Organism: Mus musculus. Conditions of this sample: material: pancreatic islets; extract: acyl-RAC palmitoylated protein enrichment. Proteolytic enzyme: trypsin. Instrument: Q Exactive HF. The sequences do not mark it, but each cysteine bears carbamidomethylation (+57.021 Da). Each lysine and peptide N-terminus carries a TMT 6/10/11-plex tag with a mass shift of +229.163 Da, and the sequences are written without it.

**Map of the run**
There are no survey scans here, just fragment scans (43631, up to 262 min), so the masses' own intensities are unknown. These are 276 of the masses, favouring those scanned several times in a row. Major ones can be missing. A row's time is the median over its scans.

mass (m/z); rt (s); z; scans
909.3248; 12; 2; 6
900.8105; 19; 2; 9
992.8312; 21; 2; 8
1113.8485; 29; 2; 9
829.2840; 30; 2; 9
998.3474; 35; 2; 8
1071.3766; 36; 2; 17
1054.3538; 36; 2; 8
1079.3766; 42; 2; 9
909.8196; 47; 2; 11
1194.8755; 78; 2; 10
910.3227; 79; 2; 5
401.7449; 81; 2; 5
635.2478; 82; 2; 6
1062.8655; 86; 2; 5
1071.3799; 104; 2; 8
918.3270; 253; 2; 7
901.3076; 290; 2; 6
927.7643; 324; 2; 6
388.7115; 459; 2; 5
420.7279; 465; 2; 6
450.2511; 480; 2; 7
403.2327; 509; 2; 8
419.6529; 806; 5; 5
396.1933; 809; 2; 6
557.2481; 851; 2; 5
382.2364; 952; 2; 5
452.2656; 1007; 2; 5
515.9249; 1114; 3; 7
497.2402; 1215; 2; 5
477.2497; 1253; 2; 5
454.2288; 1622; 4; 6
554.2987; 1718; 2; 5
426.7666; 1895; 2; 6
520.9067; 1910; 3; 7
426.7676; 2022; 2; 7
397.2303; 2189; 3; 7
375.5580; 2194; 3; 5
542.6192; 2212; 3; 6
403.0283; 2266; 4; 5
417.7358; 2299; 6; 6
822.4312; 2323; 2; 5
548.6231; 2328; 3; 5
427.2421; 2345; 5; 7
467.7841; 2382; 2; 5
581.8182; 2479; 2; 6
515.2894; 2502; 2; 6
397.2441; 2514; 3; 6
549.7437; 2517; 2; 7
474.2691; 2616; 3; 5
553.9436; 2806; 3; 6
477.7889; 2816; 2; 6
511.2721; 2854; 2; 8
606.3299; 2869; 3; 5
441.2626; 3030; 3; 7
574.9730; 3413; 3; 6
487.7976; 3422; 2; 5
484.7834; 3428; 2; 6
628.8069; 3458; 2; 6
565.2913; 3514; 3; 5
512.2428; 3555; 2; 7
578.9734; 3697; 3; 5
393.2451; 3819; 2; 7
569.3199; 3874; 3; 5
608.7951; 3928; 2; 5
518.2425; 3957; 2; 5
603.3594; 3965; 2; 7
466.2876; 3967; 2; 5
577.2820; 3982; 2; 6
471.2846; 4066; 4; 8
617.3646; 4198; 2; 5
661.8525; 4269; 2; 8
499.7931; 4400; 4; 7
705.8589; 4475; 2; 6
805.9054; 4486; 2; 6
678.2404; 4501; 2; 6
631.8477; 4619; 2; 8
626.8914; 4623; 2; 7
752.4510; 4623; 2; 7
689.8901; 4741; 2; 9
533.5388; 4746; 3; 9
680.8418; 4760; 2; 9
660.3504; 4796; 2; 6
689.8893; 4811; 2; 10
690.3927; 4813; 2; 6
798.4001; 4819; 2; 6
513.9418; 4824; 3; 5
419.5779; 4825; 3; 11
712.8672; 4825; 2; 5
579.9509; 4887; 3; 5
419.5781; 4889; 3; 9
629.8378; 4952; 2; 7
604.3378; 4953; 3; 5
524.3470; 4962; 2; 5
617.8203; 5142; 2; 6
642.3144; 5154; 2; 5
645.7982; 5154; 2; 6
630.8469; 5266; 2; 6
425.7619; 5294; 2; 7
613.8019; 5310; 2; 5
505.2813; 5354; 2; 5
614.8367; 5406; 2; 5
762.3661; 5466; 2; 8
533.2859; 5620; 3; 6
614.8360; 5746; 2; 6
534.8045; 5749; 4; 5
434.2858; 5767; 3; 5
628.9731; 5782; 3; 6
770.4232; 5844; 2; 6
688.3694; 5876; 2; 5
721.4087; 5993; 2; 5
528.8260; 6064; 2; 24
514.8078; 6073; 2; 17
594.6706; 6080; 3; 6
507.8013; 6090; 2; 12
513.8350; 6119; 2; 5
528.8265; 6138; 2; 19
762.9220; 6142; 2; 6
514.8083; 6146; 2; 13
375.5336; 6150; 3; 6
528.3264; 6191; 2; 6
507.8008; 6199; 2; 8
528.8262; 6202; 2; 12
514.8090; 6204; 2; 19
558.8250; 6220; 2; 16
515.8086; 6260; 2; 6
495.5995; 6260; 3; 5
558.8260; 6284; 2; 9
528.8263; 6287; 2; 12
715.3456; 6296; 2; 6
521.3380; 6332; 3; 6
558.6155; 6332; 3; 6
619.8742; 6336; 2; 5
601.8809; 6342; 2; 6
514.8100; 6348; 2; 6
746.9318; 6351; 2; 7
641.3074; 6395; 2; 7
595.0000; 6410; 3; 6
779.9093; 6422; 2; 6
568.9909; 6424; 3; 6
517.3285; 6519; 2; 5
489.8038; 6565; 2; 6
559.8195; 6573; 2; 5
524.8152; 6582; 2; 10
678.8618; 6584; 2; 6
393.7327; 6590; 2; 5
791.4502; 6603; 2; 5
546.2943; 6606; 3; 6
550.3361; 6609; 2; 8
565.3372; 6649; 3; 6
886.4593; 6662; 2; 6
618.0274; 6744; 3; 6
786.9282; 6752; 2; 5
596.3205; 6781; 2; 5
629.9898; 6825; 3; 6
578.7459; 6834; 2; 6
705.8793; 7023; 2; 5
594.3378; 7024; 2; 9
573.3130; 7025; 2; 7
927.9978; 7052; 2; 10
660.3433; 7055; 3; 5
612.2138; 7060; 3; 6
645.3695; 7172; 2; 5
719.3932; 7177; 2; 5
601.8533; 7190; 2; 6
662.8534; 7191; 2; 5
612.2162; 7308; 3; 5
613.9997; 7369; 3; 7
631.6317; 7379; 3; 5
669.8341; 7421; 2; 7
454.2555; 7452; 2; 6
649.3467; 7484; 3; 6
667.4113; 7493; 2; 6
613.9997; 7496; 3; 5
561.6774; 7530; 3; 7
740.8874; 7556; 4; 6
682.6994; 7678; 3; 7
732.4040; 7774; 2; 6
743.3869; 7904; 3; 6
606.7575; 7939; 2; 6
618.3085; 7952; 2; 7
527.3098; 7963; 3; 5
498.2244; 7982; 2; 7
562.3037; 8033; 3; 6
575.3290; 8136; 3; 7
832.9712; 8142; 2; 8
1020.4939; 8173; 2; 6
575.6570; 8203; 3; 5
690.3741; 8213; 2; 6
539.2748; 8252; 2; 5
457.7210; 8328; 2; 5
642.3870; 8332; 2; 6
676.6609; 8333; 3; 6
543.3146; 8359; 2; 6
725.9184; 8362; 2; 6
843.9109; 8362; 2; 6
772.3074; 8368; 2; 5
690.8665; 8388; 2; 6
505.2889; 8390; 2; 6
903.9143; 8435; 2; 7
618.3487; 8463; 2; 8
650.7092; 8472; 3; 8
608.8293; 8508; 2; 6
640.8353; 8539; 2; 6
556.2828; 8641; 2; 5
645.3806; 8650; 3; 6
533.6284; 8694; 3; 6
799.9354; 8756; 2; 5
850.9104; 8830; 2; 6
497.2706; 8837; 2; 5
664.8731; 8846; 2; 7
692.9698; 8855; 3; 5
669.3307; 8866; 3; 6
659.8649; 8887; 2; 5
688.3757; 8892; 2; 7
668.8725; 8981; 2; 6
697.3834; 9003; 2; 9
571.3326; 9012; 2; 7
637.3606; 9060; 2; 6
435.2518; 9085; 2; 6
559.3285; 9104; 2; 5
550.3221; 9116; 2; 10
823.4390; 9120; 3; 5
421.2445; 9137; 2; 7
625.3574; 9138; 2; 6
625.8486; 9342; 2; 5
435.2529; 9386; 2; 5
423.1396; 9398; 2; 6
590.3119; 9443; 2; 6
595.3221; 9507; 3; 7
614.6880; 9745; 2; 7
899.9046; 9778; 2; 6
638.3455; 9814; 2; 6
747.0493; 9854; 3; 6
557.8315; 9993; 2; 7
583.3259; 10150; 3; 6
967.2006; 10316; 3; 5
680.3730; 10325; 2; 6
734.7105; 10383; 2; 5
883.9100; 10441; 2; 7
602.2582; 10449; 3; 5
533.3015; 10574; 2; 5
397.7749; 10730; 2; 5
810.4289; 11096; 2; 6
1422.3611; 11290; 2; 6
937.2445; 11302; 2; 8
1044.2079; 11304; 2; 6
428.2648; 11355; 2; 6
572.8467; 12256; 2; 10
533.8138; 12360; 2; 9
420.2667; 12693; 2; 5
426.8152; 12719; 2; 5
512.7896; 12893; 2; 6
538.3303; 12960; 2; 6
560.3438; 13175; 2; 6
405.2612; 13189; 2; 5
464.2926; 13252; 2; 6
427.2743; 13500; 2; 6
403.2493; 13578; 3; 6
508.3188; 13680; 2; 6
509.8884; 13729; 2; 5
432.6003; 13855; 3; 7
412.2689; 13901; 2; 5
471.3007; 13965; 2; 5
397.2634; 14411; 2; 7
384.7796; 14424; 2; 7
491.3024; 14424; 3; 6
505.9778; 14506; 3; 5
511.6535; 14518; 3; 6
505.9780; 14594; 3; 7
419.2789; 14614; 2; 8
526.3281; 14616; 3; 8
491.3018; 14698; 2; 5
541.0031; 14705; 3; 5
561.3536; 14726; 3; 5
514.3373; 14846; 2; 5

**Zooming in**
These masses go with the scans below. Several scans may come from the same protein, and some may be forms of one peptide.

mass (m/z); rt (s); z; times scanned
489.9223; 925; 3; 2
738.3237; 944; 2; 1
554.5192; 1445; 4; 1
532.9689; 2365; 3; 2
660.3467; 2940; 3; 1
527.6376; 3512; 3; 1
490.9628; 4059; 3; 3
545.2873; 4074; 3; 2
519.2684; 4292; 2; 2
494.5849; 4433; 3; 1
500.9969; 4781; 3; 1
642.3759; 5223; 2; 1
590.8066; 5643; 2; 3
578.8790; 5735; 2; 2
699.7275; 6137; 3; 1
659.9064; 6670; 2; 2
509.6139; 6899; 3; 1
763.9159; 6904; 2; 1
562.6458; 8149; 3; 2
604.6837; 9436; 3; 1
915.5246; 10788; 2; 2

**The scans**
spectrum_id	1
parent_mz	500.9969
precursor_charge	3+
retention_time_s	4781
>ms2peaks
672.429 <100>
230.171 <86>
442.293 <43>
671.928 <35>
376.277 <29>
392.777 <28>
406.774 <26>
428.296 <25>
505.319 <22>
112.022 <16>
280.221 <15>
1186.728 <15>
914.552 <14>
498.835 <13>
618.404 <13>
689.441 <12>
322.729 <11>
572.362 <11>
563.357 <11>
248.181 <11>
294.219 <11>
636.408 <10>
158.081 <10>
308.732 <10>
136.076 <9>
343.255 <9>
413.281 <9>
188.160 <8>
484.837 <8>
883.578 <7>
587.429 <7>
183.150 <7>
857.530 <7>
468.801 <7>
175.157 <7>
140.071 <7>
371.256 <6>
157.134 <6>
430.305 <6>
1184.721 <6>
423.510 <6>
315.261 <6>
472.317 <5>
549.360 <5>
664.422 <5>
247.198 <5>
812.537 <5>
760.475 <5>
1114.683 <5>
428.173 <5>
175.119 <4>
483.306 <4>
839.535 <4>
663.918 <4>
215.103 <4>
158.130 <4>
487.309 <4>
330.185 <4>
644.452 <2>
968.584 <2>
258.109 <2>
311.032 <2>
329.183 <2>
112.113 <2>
Likeliest peptide: AGPKALEK
Estimated confidence: high, 95%
Protein: A-kinase anchor protein 12 (Akap12, Q9WTQ5)
Fragment assignments: 230.171 intact tag; 376.277 y1; 406.774 b4++; 442.293 b5++; 487.309 y2-H2O; 498.835 b6++; 505.319 y2; 563.357 b7++; 618.404 y3; 689.441 y4; 812.537 b4; 883.578 b5

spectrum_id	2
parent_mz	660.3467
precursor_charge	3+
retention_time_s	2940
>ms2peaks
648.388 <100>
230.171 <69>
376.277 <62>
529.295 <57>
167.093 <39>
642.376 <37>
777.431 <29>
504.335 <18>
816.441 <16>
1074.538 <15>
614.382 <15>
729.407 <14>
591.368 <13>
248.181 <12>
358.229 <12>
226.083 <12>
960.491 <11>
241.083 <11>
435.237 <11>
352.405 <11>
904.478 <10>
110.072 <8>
Likeliest peptide: QGNLSSSGNQEGSQK
Estimated confidence: very high, 99%
Fragment assignments: 230.171 intact tag; 358.229 b1; 376.277 y1; 504.335 y2; 529.295 b3; 591.368 y3; 614.382 a4; 642.376 b4; 648.388 y4; 729.407 b5; 777.431 y5; 816.441 b6; 960.491 b8; 1074.538 b9

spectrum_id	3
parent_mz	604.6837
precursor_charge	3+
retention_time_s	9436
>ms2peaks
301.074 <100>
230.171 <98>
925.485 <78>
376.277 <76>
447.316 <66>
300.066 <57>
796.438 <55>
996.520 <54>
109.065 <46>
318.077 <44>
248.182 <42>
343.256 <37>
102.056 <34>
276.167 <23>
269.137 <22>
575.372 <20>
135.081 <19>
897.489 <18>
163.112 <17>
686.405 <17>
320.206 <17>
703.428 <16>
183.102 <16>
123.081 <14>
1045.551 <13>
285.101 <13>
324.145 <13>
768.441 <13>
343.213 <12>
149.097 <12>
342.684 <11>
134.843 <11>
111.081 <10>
Likeliest peptide: LND[Dehydrated]LEEALQQAK
Estimated confidence: low, 50%
Could also be: LNDLE[Dehydrated]EALQQAK - very low, 35%
Fragment assignments (top candidate): 102.056 imm(E); 230.171 intact tag; 343.256 b1; 376.277 y1; 447.316 y2; 575.372 y3; 686.405 y4-NH3; 703.428 y4; 796.438 b5; 897.489 a6; 925.485 b6; 996.520 b7

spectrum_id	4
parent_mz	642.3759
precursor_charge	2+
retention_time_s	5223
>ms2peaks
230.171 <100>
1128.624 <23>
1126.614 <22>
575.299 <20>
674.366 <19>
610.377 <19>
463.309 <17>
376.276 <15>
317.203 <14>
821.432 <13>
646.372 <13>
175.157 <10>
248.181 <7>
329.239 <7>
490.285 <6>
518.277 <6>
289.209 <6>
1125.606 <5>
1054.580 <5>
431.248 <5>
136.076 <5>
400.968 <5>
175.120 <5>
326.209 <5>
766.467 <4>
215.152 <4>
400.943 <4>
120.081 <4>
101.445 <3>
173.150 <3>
Likeliest peptide: SNSGVFSK
Estimated confidence: very high, 99%
Protein: Protein disulfide-isomerase (P4hb, P09103)
Fragment assignments: 120.081 imm(F); 230.171 intact tag; 289.209 a1; 317.203 b1; 376.276 y1; 431.248 b2; 463.309 y2; 490.285 a3; 518.277 b3; 575.299 b4; 610.377 y3; 646.372 a5; 674.366 b5; 766.467 y5; 821.432 b6

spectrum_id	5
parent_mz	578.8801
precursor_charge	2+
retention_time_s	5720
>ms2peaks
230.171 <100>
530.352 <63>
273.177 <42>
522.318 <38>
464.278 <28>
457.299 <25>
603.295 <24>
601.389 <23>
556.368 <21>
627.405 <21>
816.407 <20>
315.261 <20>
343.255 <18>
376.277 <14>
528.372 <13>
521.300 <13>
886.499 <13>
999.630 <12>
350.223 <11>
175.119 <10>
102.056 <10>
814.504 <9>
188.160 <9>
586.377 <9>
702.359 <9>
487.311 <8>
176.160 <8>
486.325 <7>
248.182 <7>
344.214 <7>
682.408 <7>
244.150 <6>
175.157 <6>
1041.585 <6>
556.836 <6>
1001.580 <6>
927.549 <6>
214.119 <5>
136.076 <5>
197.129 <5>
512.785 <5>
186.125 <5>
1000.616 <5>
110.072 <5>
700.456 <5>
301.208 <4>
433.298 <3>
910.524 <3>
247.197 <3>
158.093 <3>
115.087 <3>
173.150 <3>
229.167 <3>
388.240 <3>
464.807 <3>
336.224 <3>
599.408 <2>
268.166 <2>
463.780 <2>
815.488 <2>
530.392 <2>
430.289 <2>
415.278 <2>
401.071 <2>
Likeliest peptide: INVAPGK
Estimated confidence: very high, 99%
Fragment assignments: 230.171 intact tag; 268.166 int(VAP); 315.261 a1; 343.255 b1; 376.277 y1; 433.298 y2; 457.299 b2; 528.372 a3; 530.352 y3; 556.368 b3; 599.408 a4; 601.389 y4; 627.405 b4; 700.456 y5; 814.504 y6

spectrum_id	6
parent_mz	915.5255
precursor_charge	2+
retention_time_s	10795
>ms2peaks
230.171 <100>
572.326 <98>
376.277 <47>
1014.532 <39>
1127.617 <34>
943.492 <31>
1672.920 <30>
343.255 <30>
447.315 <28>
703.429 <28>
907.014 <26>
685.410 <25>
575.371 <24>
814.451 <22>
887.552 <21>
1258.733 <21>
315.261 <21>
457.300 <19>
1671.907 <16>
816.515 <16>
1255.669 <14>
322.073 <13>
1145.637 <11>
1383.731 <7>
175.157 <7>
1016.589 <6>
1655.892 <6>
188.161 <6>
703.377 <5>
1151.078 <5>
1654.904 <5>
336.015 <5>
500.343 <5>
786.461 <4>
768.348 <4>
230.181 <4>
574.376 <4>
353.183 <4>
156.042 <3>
Likeliest peptide: LNDLEEALQQAK
Estimated confidence: very high, 99%
Fragment assignments: 230.171 intact tag; 315.261 a1; 343.255 b1; 376.277 y1; 447.315 y2; 457.300 b2; 572.326 b3; 575.371 y3; 685.410 b4; 703.429 y4; 786.461 a5; 814.451 b5; 816.515 y5; 887.552 y6; 907.014 precursor-NH3++; 943.492 b6; 1014.532 b7; 1016.589 y7; 1127.617 b8; 1145.637 y8; 1255.669 b9; 1258.733 y9; 1383.731 b10

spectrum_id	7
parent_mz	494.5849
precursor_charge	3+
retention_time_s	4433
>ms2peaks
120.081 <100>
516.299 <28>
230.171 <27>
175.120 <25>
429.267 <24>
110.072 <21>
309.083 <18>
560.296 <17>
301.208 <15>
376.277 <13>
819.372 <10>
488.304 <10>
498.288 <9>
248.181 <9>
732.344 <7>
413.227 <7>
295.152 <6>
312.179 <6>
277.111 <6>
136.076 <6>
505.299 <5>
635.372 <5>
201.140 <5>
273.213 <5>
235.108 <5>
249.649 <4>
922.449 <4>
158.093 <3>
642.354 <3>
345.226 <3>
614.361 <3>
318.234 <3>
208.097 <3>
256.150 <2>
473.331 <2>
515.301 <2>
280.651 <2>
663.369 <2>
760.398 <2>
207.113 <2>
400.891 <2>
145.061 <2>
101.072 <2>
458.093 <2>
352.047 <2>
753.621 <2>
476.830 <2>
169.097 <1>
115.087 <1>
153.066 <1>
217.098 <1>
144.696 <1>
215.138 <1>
Likeliest peptide: AQSFSGDFTHR
Estimated confidence: very high, 99%
Protein: Transmembrane protein 87A (Tmem87a, Q8BXN9)
Fragment assignments: 101.072 imm(Q); 110.072 imm(H); 120.081 imm(F); 145.061 int(SG); 158.093 y1-NH3; 175.120 y1; 207.113 int(SF-CO); 217.098 int(SF-H2O); 230.171 intact tag; 235.108 int(SF); 273.213 a1; 280.651 y4++; 295.152 y2-NH3; 301.208 b1; 312.179 y2; 413.227 y3; 429.267 b2; 488.304 a3; 498.288 b3-H2O; 516.299 b3; 560.296 y4; 635.372 a4; 663.369 b4; 732.344 y6; 819.372 y7; 922.449 b7

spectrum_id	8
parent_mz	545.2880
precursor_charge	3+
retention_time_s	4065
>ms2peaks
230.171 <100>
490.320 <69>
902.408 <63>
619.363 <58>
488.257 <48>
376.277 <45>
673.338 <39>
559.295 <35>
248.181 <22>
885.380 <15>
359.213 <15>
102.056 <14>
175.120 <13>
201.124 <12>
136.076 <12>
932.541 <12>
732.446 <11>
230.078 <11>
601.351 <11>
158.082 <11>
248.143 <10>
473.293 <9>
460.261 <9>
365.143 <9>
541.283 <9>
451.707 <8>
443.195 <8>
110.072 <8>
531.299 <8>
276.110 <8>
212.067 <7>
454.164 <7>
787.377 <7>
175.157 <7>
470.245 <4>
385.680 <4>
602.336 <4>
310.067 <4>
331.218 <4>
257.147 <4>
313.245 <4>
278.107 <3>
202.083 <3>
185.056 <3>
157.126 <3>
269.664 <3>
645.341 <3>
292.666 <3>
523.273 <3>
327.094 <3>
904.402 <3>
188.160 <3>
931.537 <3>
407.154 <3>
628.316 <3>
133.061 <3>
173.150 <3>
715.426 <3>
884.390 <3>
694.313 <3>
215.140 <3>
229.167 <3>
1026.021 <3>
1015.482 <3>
Likeliest peptide: EEANNDLENK
Estimated confidence: very high, 99%
Fragment assignments: 102.056 imm(E); 202.083 int(ND-CO); 230.078 int(ND); 230.171 intact tag; 331.218 a1; 359.213 b1; 376.277 y1; 460.261 a2; 470.245 b2-H2O; 473.293 y2-NH3; 488.257 b2; 490.320 y2; 531.299 a3; 541.283 b3-H2O; 559.295 b3; 601.351 y3-H2O; 602.336 y3-NH3; 619.363 y3; 645.341 a4; 673.338 b4; 715.426 y4-NH3; 732.446 y4; 787.377 b5; 884.390 b6-H2O; 885.380 b6-NH3; 902.408 b6

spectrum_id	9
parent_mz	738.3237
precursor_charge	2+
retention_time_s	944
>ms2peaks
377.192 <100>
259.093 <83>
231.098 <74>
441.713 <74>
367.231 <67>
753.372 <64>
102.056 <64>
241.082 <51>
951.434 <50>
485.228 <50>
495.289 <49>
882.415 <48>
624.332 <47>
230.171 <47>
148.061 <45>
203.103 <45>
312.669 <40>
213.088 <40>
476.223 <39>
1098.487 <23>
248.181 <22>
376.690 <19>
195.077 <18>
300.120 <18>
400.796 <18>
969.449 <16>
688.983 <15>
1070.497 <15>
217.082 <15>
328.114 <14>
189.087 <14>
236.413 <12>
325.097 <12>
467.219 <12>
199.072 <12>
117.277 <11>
Likeliest peptide: HQEEESETEE
Estimated confidence: very high, 99%
Fragment assignments: 102.056 imm(E); 148.061 y1; 189.087 int(ES-CO); 199.072 int(ES-H2O); 203.103 int(ET-CO); 213.088 int(ET-H2O); 217.082 int(ES); 230.171 intact tag; 231.098 int(ET); 259.093 y2-H2O; 367.231 b1; 441.713 b5++; 476.223 b6-H2O++; 485.228 b6++; 495.289 b2; 624.332 b3; 753.372 b4; 882.415 b5; 951.434 b6-H2O; 969.449 b6; 1070.497 a7; 1098.487 b7

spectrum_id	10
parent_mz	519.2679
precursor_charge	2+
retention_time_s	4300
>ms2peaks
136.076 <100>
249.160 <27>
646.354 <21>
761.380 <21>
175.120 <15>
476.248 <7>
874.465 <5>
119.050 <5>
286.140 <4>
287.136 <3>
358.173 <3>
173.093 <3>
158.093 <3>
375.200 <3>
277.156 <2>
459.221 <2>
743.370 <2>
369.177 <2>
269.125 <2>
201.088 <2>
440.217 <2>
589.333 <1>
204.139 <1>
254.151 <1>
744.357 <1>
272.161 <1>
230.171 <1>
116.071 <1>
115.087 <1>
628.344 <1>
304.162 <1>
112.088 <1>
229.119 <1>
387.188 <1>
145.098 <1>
Likeliest peptide: no peptide assigned

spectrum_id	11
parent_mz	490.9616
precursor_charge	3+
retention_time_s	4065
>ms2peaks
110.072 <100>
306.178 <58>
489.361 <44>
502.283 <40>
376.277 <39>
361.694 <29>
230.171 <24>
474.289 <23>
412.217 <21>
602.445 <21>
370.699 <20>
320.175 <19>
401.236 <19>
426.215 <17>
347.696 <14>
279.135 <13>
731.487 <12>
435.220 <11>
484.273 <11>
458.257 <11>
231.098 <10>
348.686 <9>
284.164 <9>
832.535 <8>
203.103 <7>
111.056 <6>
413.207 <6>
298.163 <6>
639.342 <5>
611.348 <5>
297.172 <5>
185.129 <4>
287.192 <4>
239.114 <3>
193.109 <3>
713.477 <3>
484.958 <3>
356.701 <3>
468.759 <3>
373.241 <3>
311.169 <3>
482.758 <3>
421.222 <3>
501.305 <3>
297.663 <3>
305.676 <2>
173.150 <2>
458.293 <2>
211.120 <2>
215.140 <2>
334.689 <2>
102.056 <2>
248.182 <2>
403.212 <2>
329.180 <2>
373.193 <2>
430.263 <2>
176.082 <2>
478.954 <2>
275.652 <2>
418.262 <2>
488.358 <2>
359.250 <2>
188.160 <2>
Likeliest peptide: GNTHTEILK
Estimated confidence: very high, 99%
Protein: Alpha-1-antiproteinase (SERPINA1, P34955, Bos taurus), a common contaminant
Fragment assignments: 102.056 imm(E); 110.072 imm(H); 203.103 int(TE-CO); 211.120 int(TH-CO); 230.171 intact tag; 231.098 int(TE); 239.114 int(TH); 287.192 b1; 311.169 b4-H2O++; 320.175 b4++; 359.250 y1-NH3; 361.694 b5-H2O++; 370.699 b5++; 373.241 a2; 376.277 y1; 401.236 b2; 426.215 b6-H2O++; 435.220 b6++; 474.289 a3; 482.758 b7-H2O++; 484.273 b3-H2O; 484.958 precursor-H2O+++; 489.361 y2; 502.283 b3; 602.445 y3; 611.348 a4; 639.342 b4; 713.477 y4-H2O; 731.487 y4; 832.535 y5

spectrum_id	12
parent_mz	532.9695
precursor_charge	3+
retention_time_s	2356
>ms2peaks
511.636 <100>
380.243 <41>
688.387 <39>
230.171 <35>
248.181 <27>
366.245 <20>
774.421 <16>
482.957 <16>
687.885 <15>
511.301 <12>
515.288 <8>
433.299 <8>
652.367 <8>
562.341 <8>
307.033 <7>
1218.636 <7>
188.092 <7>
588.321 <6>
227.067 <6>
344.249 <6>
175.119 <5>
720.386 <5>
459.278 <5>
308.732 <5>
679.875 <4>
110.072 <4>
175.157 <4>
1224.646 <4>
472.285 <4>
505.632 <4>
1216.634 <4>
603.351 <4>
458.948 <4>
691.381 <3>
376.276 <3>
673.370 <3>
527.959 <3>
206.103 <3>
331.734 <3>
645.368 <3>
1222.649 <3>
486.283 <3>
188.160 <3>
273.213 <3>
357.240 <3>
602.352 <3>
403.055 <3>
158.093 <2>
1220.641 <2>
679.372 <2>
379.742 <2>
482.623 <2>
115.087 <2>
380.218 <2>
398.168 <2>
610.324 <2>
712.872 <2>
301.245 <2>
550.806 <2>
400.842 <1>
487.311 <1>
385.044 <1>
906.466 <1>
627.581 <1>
Likeliest peptide: GKDM[Oxidation]EEGK
Estimated confidence: high, 90%
Protein: Neural cell adhesion molecule 1 (Ncam1, P13595)
Fragment assignments: 230.171 intact tag; 376.276 y1; 380.243 b3++; 433.299 y2; 511.636 precursor-CH4SO+++; 562.341 y3; 673.370 y4-H2O; 691.381 y4; 774.421 y5-CH4SO

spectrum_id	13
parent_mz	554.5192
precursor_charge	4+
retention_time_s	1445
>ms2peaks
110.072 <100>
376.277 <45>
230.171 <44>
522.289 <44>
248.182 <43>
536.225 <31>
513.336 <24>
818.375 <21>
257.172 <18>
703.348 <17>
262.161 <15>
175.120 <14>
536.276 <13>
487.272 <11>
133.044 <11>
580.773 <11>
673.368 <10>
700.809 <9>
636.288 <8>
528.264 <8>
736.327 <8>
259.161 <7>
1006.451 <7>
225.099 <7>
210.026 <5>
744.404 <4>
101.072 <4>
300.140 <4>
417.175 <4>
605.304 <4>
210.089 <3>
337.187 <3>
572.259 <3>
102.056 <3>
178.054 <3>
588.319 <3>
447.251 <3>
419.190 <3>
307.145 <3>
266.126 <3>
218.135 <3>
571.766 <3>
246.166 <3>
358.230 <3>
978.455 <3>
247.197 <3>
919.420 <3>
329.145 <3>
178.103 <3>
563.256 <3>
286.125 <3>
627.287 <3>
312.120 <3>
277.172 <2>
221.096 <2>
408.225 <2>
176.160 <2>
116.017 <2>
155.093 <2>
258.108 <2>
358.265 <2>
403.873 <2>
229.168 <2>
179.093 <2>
Likeliest peptide: QETDDTSHQEAACHK
Estimated confidence: very high, 99%
Protein: Alpha-1-antiproteinase (SERPINA1, P34955, Bos taurus), a common contaminant
Fragment assignments: 101.072 imm(Q); 102.056 imm(E); 110.072 imm(H); 133.044 imm(C(cam)); 225.099 int(SH); 230.171 intact tag; 257.172 y2++; 258.108 int(QE); 266.126 int(HQ); 329.145 int(QEA); 337.187 y3++; 358.230 b1; 358.265 y1-H2O; 376.277 y1; 403.873 y8+++; 408.225 y5++; 487.272 b2; 513.336 y2; 528.264 y7-NH3++; 563.256 b8-H2O++; 572.259 b8++; 588.319 b3; 605.304 y8++; 627.287 b9-H2O++; 636.288 b9++; 673.368 y3; 700.809 b10++; 703.348 b4; 736.327 b11++; 744.404 y4; 818.375 b5; 919.420 b6; 978.455 a7; 1006.451 b7

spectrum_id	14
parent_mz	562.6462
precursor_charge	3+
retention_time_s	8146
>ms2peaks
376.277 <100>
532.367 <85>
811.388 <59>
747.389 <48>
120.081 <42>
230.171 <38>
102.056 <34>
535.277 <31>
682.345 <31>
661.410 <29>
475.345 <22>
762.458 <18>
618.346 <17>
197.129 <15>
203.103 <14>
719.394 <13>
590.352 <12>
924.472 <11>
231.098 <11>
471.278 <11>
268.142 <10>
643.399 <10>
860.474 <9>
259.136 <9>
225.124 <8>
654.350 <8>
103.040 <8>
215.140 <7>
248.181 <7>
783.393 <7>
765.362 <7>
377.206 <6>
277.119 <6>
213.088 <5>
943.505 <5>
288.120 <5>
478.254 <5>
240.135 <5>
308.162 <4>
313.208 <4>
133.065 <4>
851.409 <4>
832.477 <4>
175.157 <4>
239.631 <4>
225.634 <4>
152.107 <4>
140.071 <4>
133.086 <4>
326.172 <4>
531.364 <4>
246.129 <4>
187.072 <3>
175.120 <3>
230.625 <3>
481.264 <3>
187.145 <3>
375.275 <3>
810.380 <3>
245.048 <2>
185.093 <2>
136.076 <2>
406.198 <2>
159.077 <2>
Likeliest peptide: M[Oxidation]TGFELTEGVK
Estimated confidence: very high, 99%
Fragment assignments: 102.056 imm(E); 120.081 imm(F); 159.077 int(TG); 187.072 int(EG); 187.145 int(LT-CO); 197.129 int(LT-H2O); 203.103 int(TE-CO); 213.088 int(TE-H2O); 215.140 int(LT); 230.171 intact tag; 231.098 int(TE); 277.119 int(FE); 288.120 int(TEG); 376.277 y1; 377.206 b1; 471.278 b3-CH4SO; 475.345 y2; 478.254 b2; 532.367 y3; 535.277 b3; 618.346 b4-CH4SO; 643.399 y4-H2O; 654.350 a4; 661.410 y4; 682.345 b4; 747.389 b5-CH4SO; 762.458 y5; 783.393 a5; 811.388 b5; 860.474 b6-CH4SO; 924.472 b6

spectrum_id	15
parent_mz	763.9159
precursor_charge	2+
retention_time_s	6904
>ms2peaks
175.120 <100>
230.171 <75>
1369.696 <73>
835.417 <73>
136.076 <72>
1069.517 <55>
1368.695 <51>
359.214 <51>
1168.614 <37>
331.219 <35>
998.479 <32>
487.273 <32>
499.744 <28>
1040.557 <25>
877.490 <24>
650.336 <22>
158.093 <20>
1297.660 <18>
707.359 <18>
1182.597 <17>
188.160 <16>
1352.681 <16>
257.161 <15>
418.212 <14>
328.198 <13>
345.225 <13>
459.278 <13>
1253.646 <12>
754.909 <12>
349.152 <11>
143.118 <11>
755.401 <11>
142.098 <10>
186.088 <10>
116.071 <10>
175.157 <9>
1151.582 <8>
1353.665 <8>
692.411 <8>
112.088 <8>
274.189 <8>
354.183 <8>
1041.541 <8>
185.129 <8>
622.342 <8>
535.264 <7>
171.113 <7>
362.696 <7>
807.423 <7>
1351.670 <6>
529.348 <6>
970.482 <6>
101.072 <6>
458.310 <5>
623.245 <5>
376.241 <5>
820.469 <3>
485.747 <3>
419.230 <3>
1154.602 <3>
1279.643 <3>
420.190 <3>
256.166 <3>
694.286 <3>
Likeliest peptide: EQYGQYALAVR
Estimated confidence: very high, 99%
Fragment assignments: 101.072 imm(Q); 112.088 imm(R-NH3); 136.076 imm(Y); 143.118 int(AV-CO); 158.093 y1-NH3; 171.113 int(AV); 175.120 y1; 185.129 int(AL); 186.088 int(GQ); 230.171 intact tag; 256.166 int(ALA); 257.161 y2-NH3; 274.189 y2; 328.198 y3-NH3; 331.219 a1; 345.225 y3; 349.152 int(QYG); 359.214 b1; 419.230 int(YALA); 420.190 int(GQYA); 458.310 y4; 459.278 a2; 487.273 b2; 529.348 y5; 622.342 a3; 650.336 b3; 692.411 y6; 707.359 b4; 754.909 precursor-H2O++; 755.401 precursor-NH3++; 807.423 a5; 820.469 y7; 835.417 b5; 877.490 y8; 970.482 a6; 998.479 b6; 1040.557 y9; 1069.517 b7; 1151.582 y10-NH3; 1154.602 a8; 1168.614 y10; 1182.597 b8; 1253.646 b9

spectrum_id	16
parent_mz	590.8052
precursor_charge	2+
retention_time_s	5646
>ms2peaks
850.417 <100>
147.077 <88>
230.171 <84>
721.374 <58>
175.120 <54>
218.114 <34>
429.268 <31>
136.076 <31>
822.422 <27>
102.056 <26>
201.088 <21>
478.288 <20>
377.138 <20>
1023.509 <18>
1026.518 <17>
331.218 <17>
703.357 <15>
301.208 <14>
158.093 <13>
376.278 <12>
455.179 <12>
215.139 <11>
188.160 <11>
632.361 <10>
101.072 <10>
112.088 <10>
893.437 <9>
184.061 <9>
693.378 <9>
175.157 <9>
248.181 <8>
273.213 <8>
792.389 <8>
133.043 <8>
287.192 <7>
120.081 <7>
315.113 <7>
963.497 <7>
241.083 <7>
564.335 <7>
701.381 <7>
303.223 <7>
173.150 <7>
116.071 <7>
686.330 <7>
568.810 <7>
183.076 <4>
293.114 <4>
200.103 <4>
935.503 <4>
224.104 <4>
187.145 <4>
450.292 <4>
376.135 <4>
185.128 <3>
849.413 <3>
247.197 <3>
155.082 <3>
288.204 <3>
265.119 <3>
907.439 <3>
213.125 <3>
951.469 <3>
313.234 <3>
Likeliest peptide: AQYEEIAQ
Estimated confidence: very high, 99%
Fragment assignments: 101.072 imm(Q); 102.056 imm(E); 136.076 imm(Y); 147.077 y1; 185.128 int(IA); 200.103 y2-H2O; 201.088 y2-NH3; 218.114 y2; 230.171 intact tag; 265.119 int(YE-CO); 273.213 a1; 293.114 int(YE); 301.208 b1; 429.268 b2; 564.335 a3; 693.378 a4; 703.357 b4-H2O; 721.374 b4; 822.422 a5; 850.417 b5; 935.503 a6; 963.497 b6

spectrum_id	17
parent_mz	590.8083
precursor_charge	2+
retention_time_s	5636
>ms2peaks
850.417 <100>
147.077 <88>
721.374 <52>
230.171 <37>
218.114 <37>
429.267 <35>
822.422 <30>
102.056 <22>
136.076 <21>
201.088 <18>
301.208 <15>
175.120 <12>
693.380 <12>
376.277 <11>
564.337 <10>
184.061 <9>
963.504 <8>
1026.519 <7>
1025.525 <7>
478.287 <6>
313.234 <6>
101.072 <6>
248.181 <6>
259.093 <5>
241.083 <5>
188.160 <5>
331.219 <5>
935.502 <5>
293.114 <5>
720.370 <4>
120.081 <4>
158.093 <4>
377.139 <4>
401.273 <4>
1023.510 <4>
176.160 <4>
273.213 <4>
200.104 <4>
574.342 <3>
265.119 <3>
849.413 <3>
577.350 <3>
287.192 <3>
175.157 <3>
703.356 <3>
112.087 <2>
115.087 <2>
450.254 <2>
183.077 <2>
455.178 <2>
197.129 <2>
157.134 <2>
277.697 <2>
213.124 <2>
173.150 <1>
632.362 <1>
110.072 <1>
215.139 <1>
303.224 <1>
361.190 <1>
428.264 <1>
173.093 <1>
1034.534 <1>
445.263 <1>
The same precursor as scan 16 and at about the same time. Shared peaks include scan 16's b1, b2, b4, b5, b6, y1 and y2.
Likeliest peptide: AQYEEIAQ
Estimated confidence: very high, 98%
Fragment assignments: 101.072 imm(Q); 102.056 imm(E); 136.076 imm(Y); 147.077 y1; 200.104 y2-H2O; 201.088 y2-NH3; 218.114 y2; 230.171 intact tag; 241.083 int(EE-H2O); 259.093 int(EE); 265.119 int(YE-CO); 273.213 a1; 293.114 int(YE); 301.208 b1; 401.273 a2; 429.267 b2; 564.337 a3; 693.380 a4; 721.374 b4; 822.422 a5; 850.417 b5; 935.502 a6; 963.504 b6; 1034.534 b7

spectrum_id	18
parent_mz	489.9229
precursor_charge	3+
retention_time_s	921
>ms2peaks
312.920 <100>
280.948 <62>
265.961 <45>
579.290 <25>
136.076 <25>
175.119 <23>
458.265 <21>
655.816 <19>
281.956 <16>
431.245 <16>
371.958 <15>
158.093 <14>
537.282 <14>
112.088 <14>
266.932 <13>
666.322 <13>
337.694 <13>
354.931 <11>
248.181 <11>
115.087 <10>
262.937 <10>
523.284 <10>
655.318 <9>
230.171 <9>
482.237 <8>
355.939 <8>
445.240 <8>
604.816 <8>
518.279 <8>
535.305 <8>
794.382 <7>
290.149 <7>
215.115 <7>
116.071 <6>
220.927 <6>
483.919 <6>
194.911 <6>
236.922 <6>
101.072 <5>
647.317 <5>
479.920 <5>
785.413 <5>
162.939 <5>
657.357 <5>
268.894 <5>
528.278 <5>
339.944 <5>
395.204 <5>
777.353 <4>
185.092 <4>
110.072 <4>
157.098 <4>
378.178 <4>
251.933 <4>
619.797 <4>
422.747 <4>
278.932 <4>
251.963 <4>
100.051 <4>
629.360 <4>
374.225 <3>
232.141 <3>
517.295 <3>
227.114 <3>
Likeliest peptide: GSGSRQSPSYGR
Estimated confidence: very high, 99%
Fragment assignments: 101.072 imm(Q); 112.088 imm(R-NH3); 136.076 imm(Y); 158.093 y1-NH3; 175.119 y1; 215.115 y2-NH3; 230.171 intact tag; 232.141 y2; 290.149 y5++; 337.694 b5++; 374.225 b2; 378.178 y3-NH3; 395.204 y3; 431.245 b3; 445.240 b7++; 482.237 y4; 483.919 precursor-H2O+++; 518.279 b4; 528.278 b9-H2O++; 537.282 b9++; 579.290 y5; 657.357 b5-NH3; 666.322 y6; 777.353 y7-NH3; 785.413 b6-NH3; 794.382 y7

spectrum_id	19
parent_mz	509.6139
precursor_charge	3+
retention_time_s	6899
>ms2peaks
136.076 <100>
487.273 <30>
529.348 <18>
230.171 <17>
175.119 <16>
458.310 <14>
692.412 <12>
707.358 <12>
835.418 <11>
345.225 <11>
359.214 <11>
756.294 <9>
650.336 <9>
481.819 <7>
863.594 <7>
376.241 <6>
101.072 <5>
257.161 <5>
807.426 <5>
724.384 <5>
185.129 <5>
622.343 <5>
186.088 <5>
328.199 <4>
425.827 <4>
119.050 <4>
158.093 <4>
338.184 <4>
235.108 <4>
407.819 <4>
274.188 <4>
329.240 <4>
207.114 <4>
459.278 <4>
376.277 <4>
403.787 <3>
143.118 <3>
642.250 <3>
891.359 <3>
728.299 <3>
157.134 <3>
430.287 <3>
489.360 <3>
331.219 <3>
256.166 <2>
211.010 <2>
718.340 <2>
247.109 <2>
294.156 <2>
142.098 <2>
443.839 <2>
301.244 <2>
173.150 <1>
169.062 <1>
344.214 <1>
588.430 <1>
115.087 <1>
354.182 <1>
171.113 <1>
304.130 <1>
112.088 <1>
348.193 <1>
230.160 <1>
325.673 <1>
Same neutral mass as scan 15, in a different charge state and at about the same time. The peaks in common include that scan's b4, b5, y1, y2, y3, y4, y5 and y6.
Likeliest peptide: EQYGQYALAVR
Estimated confidence: very high, 99%
Fragment assignments: 101.072 imm(Q); 112.088 imm(R-NH3); 136.076 imm(Y); 143.118 int(AV-CO); 157.134 int(AL-CO); 158.093 y1-NH3; 171.113 int(AV); 175.119 y1; 185.129 int(AL); 186.088 int(GQ); 207.114 int(YA-CO); 230.171 intact tag; 235.108 int(YA); 256.166 int(ALA); 257.161 y2-NH3; 274.188 y2; 328.199 y3-NH3; 331.219 a1; 345.225 y3; 348.193 int(YAL); 359.214 b1; 458.310 y4; 459.278 a2; 487.273 b2; 529.348 y5; 622.343 a3; 650.336 b3; 692.412 y6; 707.358 b4; 807.426 a5; 835.418 b5

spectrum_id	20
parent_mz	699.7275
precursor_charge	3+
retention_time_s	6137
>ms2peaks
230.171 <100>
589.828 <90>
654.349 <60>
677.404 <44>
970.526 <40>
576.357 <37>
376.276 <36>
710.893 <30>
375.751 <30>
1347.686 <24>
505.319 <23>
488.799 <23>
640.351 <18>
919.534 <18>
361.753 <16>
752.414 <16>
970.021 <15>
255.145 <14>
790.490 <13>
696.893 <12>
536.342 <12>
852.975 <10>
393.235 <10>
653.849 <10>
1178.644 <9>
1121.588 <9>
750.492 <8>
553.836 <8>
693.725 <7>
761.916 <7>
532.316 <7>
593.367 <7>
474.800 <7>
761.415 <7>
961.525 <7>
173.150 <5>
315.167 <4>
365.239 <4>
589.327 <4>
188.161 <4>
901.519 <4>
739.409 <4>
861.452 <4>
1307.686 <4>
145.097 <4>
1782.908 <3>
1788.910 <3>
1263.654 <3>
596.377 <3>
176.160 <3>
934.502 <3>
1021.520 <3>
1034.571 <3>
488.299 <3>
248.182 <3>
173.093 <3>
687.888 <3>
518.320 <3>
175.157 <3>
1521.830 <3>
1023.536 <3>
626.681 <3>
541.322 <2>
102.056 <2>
Likeliest peptide: YKPESDELTAEK
Estimated confidence: very high, 99%
Protein: Protein disulfide-isomerase (P4hb, P09103)
Fragment assignments: 102.056 imm(E); 145.097 int(TA-CO); 173.093 int(TA); 230.171 intact tag; 365.239 a1; 375.751 b2++; 376.276 y1; 393.235 b1; 488.799 b4++; 505.319 y2; 532.316 b5++; 576.357 y3; 589.828 b6++; 654.349 b7++; 677.404 y4; 693.725 precursor-H2O+++; 710.893 b8++; 750.492 b2; 752.414 b9-H2O++; 761.415 b9++; 761.916 b9++ M+1; 790.490 y5; 852.975 y11++; 861.452 b11++; 901.519 y6-H2O; 919.534 y6; 1121.588 y8; 1178.644 b6; 1307.686 b7; 1347.686 y10; 1521.830 b9

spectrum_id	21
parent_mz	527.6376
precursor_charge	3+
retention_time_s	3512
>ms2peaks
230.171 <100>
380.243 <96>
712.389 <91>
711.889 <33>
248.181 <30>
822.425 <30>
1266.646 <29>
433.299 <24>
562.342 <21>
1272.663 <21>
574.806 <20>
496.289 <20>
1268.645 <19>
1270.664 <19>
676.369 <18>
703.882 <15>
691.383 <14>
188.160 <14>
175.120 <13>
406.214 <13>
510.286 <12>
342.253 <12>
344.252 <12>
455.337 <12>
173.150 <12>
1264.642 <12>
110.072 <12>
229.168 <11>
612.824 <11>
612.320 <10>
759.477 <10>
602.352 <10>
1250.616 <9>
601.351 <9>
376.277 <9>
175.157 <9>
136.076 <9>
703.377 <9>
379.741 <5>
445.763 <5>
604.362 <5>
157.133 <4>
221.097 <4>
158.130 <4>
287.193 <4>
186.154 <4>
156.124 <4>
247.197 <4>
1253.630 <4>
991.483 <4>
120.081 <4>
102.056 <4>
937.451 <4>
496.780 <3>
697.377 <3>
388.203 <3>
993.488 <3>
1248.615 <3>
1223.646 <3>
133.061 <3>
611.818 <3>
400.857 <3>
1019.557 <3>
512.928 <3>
Against scan 12, this peptide measures about 16.00 Da lighter. Shared peaks include that scan's b3++, y1, y2, y3 and y4.
Likeliest peptide: GKDMEEGK
Estimated confidence: very high, 99%
Protein: Neural cell adhesion molecule 1 (Ncam1, P13595)
Fragment assignments: 102.056 imm(E); 230.171 intact tag; 287.193 b1; 376.277 y1; 380.243 b3++; 433.299 y2; 445.763 b4++; 510.286 b5++; 562.342 y3; 574.806 b6++; 691.383 y4; 759.477 b3; 822.425 y5; 937.451 y6; 1019.557 b5

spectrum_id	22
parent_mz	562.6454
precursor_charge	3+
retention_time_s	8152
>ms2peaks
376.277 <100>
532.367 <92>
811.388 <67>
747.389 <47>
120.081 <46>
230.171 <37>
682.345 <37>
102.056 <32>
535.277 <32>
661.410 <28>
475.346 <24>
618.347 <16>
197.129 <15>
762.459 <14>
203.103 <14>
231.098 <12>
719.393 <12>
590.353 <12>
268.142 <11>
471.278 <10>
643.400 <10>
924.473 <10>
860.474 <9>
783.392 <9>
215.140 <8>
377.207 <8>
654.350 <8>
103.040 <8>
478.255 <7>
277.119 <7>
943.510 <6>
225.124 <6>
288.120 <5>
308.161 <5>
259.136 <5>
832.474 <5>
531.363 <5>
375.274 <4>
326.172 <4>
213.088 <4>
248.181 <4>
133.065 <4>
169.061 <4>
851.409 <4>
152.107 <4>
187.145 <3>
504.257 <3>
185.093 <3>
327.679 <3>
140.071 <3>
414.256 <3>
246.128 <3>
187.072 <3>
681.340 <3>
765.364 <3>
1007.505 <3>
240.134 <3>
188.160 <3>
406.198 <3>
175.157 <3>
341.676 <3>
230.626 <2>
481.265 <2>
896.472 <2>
Same precursor as scan 14 and at about the same time. The peaks in common include scan 14's b4, b5, b6, y1, y2, y3, y4 and y5.
Likeliest peptide: M[Oxidation]TGFELTEGVK
Estimated confidence: very high, 99%
Fragment assignments: 102.056 imm(E); 120.081 imm(F); 169.061 int(EG-H2O); 187.072 int(EG); 187.145 int(LT-CO); 197.129 int(LT-H2O); 203.103 int(TE-CO); 213.088 int(TE-H2O); 215.140 int(LT); 230.171 intact tag; 231.098 int(TE); 277.119 int(FE); 288.120 int(TEG); 376.277 y1; 377.207 b1; 414.256 b2-CH4SO; 471.278 b3-CH4SO; 475.346 y2; 478.255 b2; 532.367 y3; 535.277 b3; 618.347 b4-CH4SO; 643.400 y4-H2O; 654.350 a4; 661.410 y4; 682.345 b4; 747.389 b5-CH4SO; 762.459 y5; 783.392 a5; 811.388 b5; 860.474 b6-CH4SO; 896.472 a6; 924.473 b6; 1007.505 b7-H2O

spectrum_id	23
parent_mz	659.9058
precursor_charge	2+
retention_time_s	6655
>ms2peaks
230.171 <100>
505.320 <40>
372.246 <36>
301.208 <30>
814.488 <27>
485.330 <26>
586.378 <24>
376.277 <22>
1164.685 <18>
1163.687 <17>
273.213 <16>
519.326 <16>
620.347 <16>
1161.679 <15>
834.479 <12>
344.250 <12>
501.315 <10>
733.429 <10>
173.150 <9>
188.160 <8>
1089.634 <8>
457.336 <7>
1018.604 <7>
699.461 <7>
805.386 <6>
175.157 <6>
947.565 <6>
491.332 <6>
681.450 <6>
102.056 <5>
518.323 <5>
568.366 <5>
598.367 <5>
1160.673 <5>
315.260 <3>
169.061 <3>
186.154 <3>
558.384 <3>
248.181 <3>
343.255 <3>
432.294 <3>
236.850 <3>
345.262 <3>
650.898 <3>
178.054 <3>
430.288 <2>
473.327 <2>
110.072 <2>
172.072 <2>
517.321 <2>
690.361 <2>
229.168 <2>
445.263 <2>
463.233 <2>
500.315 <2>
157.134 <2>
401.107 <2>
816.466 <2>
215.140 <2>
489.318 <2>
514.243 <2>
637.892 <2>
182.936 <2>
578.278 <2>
Likeliest peptide: AALTIDEK
Estimated confidence: very high, 99%
Protein: Alpha-1-antiproteinase (SERPINA1, P34955, Bos taurus), a common contaminant
Fragment assignments: 102.056 imm(E); 215.140 int(LT); 230.171 intact tag; 273.213 a1; 301.208 b1; 344.250 a2; 372.246 b2; 376.277 y1; 457.336 a3; 485.330 b3; 505.320 y2; 558.384 a4; 568.366 b4-H2O; 586.378 b4; 620.347 y3; 650.898 precursor-H2O++; 681.450 b5-H2O; 699.461 b5; 733.429 y4; 814.488 b6; 816.466 y5-H2O; 834.479 y5; 947.565 y6; 1018.604 y7

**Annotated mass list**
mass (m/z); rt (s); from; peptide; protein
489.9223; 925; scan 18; GSGSRQSPSYGR; -
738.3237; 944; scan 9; HQEEESETEE; -
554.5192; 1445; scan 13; QETDDTSHQEAACHK; SERPINA1 of Bos taurus, a contaminant
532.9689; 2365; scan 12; GKDM[Oxidation]EEGK; Ncam1
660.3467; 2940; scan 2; QGNLSSSGNQEGSQK; -
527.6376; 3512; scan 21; GKDMEEGK; Ncam1
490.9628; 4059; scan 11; GNTHTEILK; SERPINA1 of Bos taurus, a contaminant
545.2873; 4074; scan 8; EEANNDLENK; -
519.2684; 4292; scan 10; no label; -
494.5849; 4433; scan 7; AQSFSGDFTHR; Tmem87a
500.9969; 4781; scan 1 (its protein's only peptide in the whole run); AGPKALEK; Akap12 (rests on one peptide)
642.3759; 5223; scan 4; SNSGVFSK; P4hb
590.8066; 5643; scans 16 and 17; AQYEEIAQ; -
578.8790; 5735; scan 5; INVAPGK; -
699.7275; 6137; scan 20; YKPESDELTAEK; P4hb
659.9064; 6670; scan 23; AALTIDEK; SERPINA1 of Bos taurus, a contaminant
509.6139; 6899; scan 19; EQYGQYALAVR; -
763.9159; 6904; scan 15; EQYGQYALAVR; -
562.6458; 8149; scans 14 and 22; M[Oxidation]TGFELTEGVK; -
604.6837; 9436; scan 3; LND[Dehydrated]LEEALQQAK (site uncertain); -
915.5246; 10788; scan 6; LNDLEEALQQAK; -

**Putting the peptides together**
- Scans 4 and 20: 2 peptides of Protein disulfide-isomerase (P4hb, P09103). These scans cover residues 190-197 and 329-340 of its 509 residues.
- Scans 11, 13 and 23: 3 peptides of Alpha-1-antiproteinase (SERPINA1, P34955, Bos taurus), a common contaminant. These scans cover residues 33-47, 92-100 and 358-365 of its 416 residues.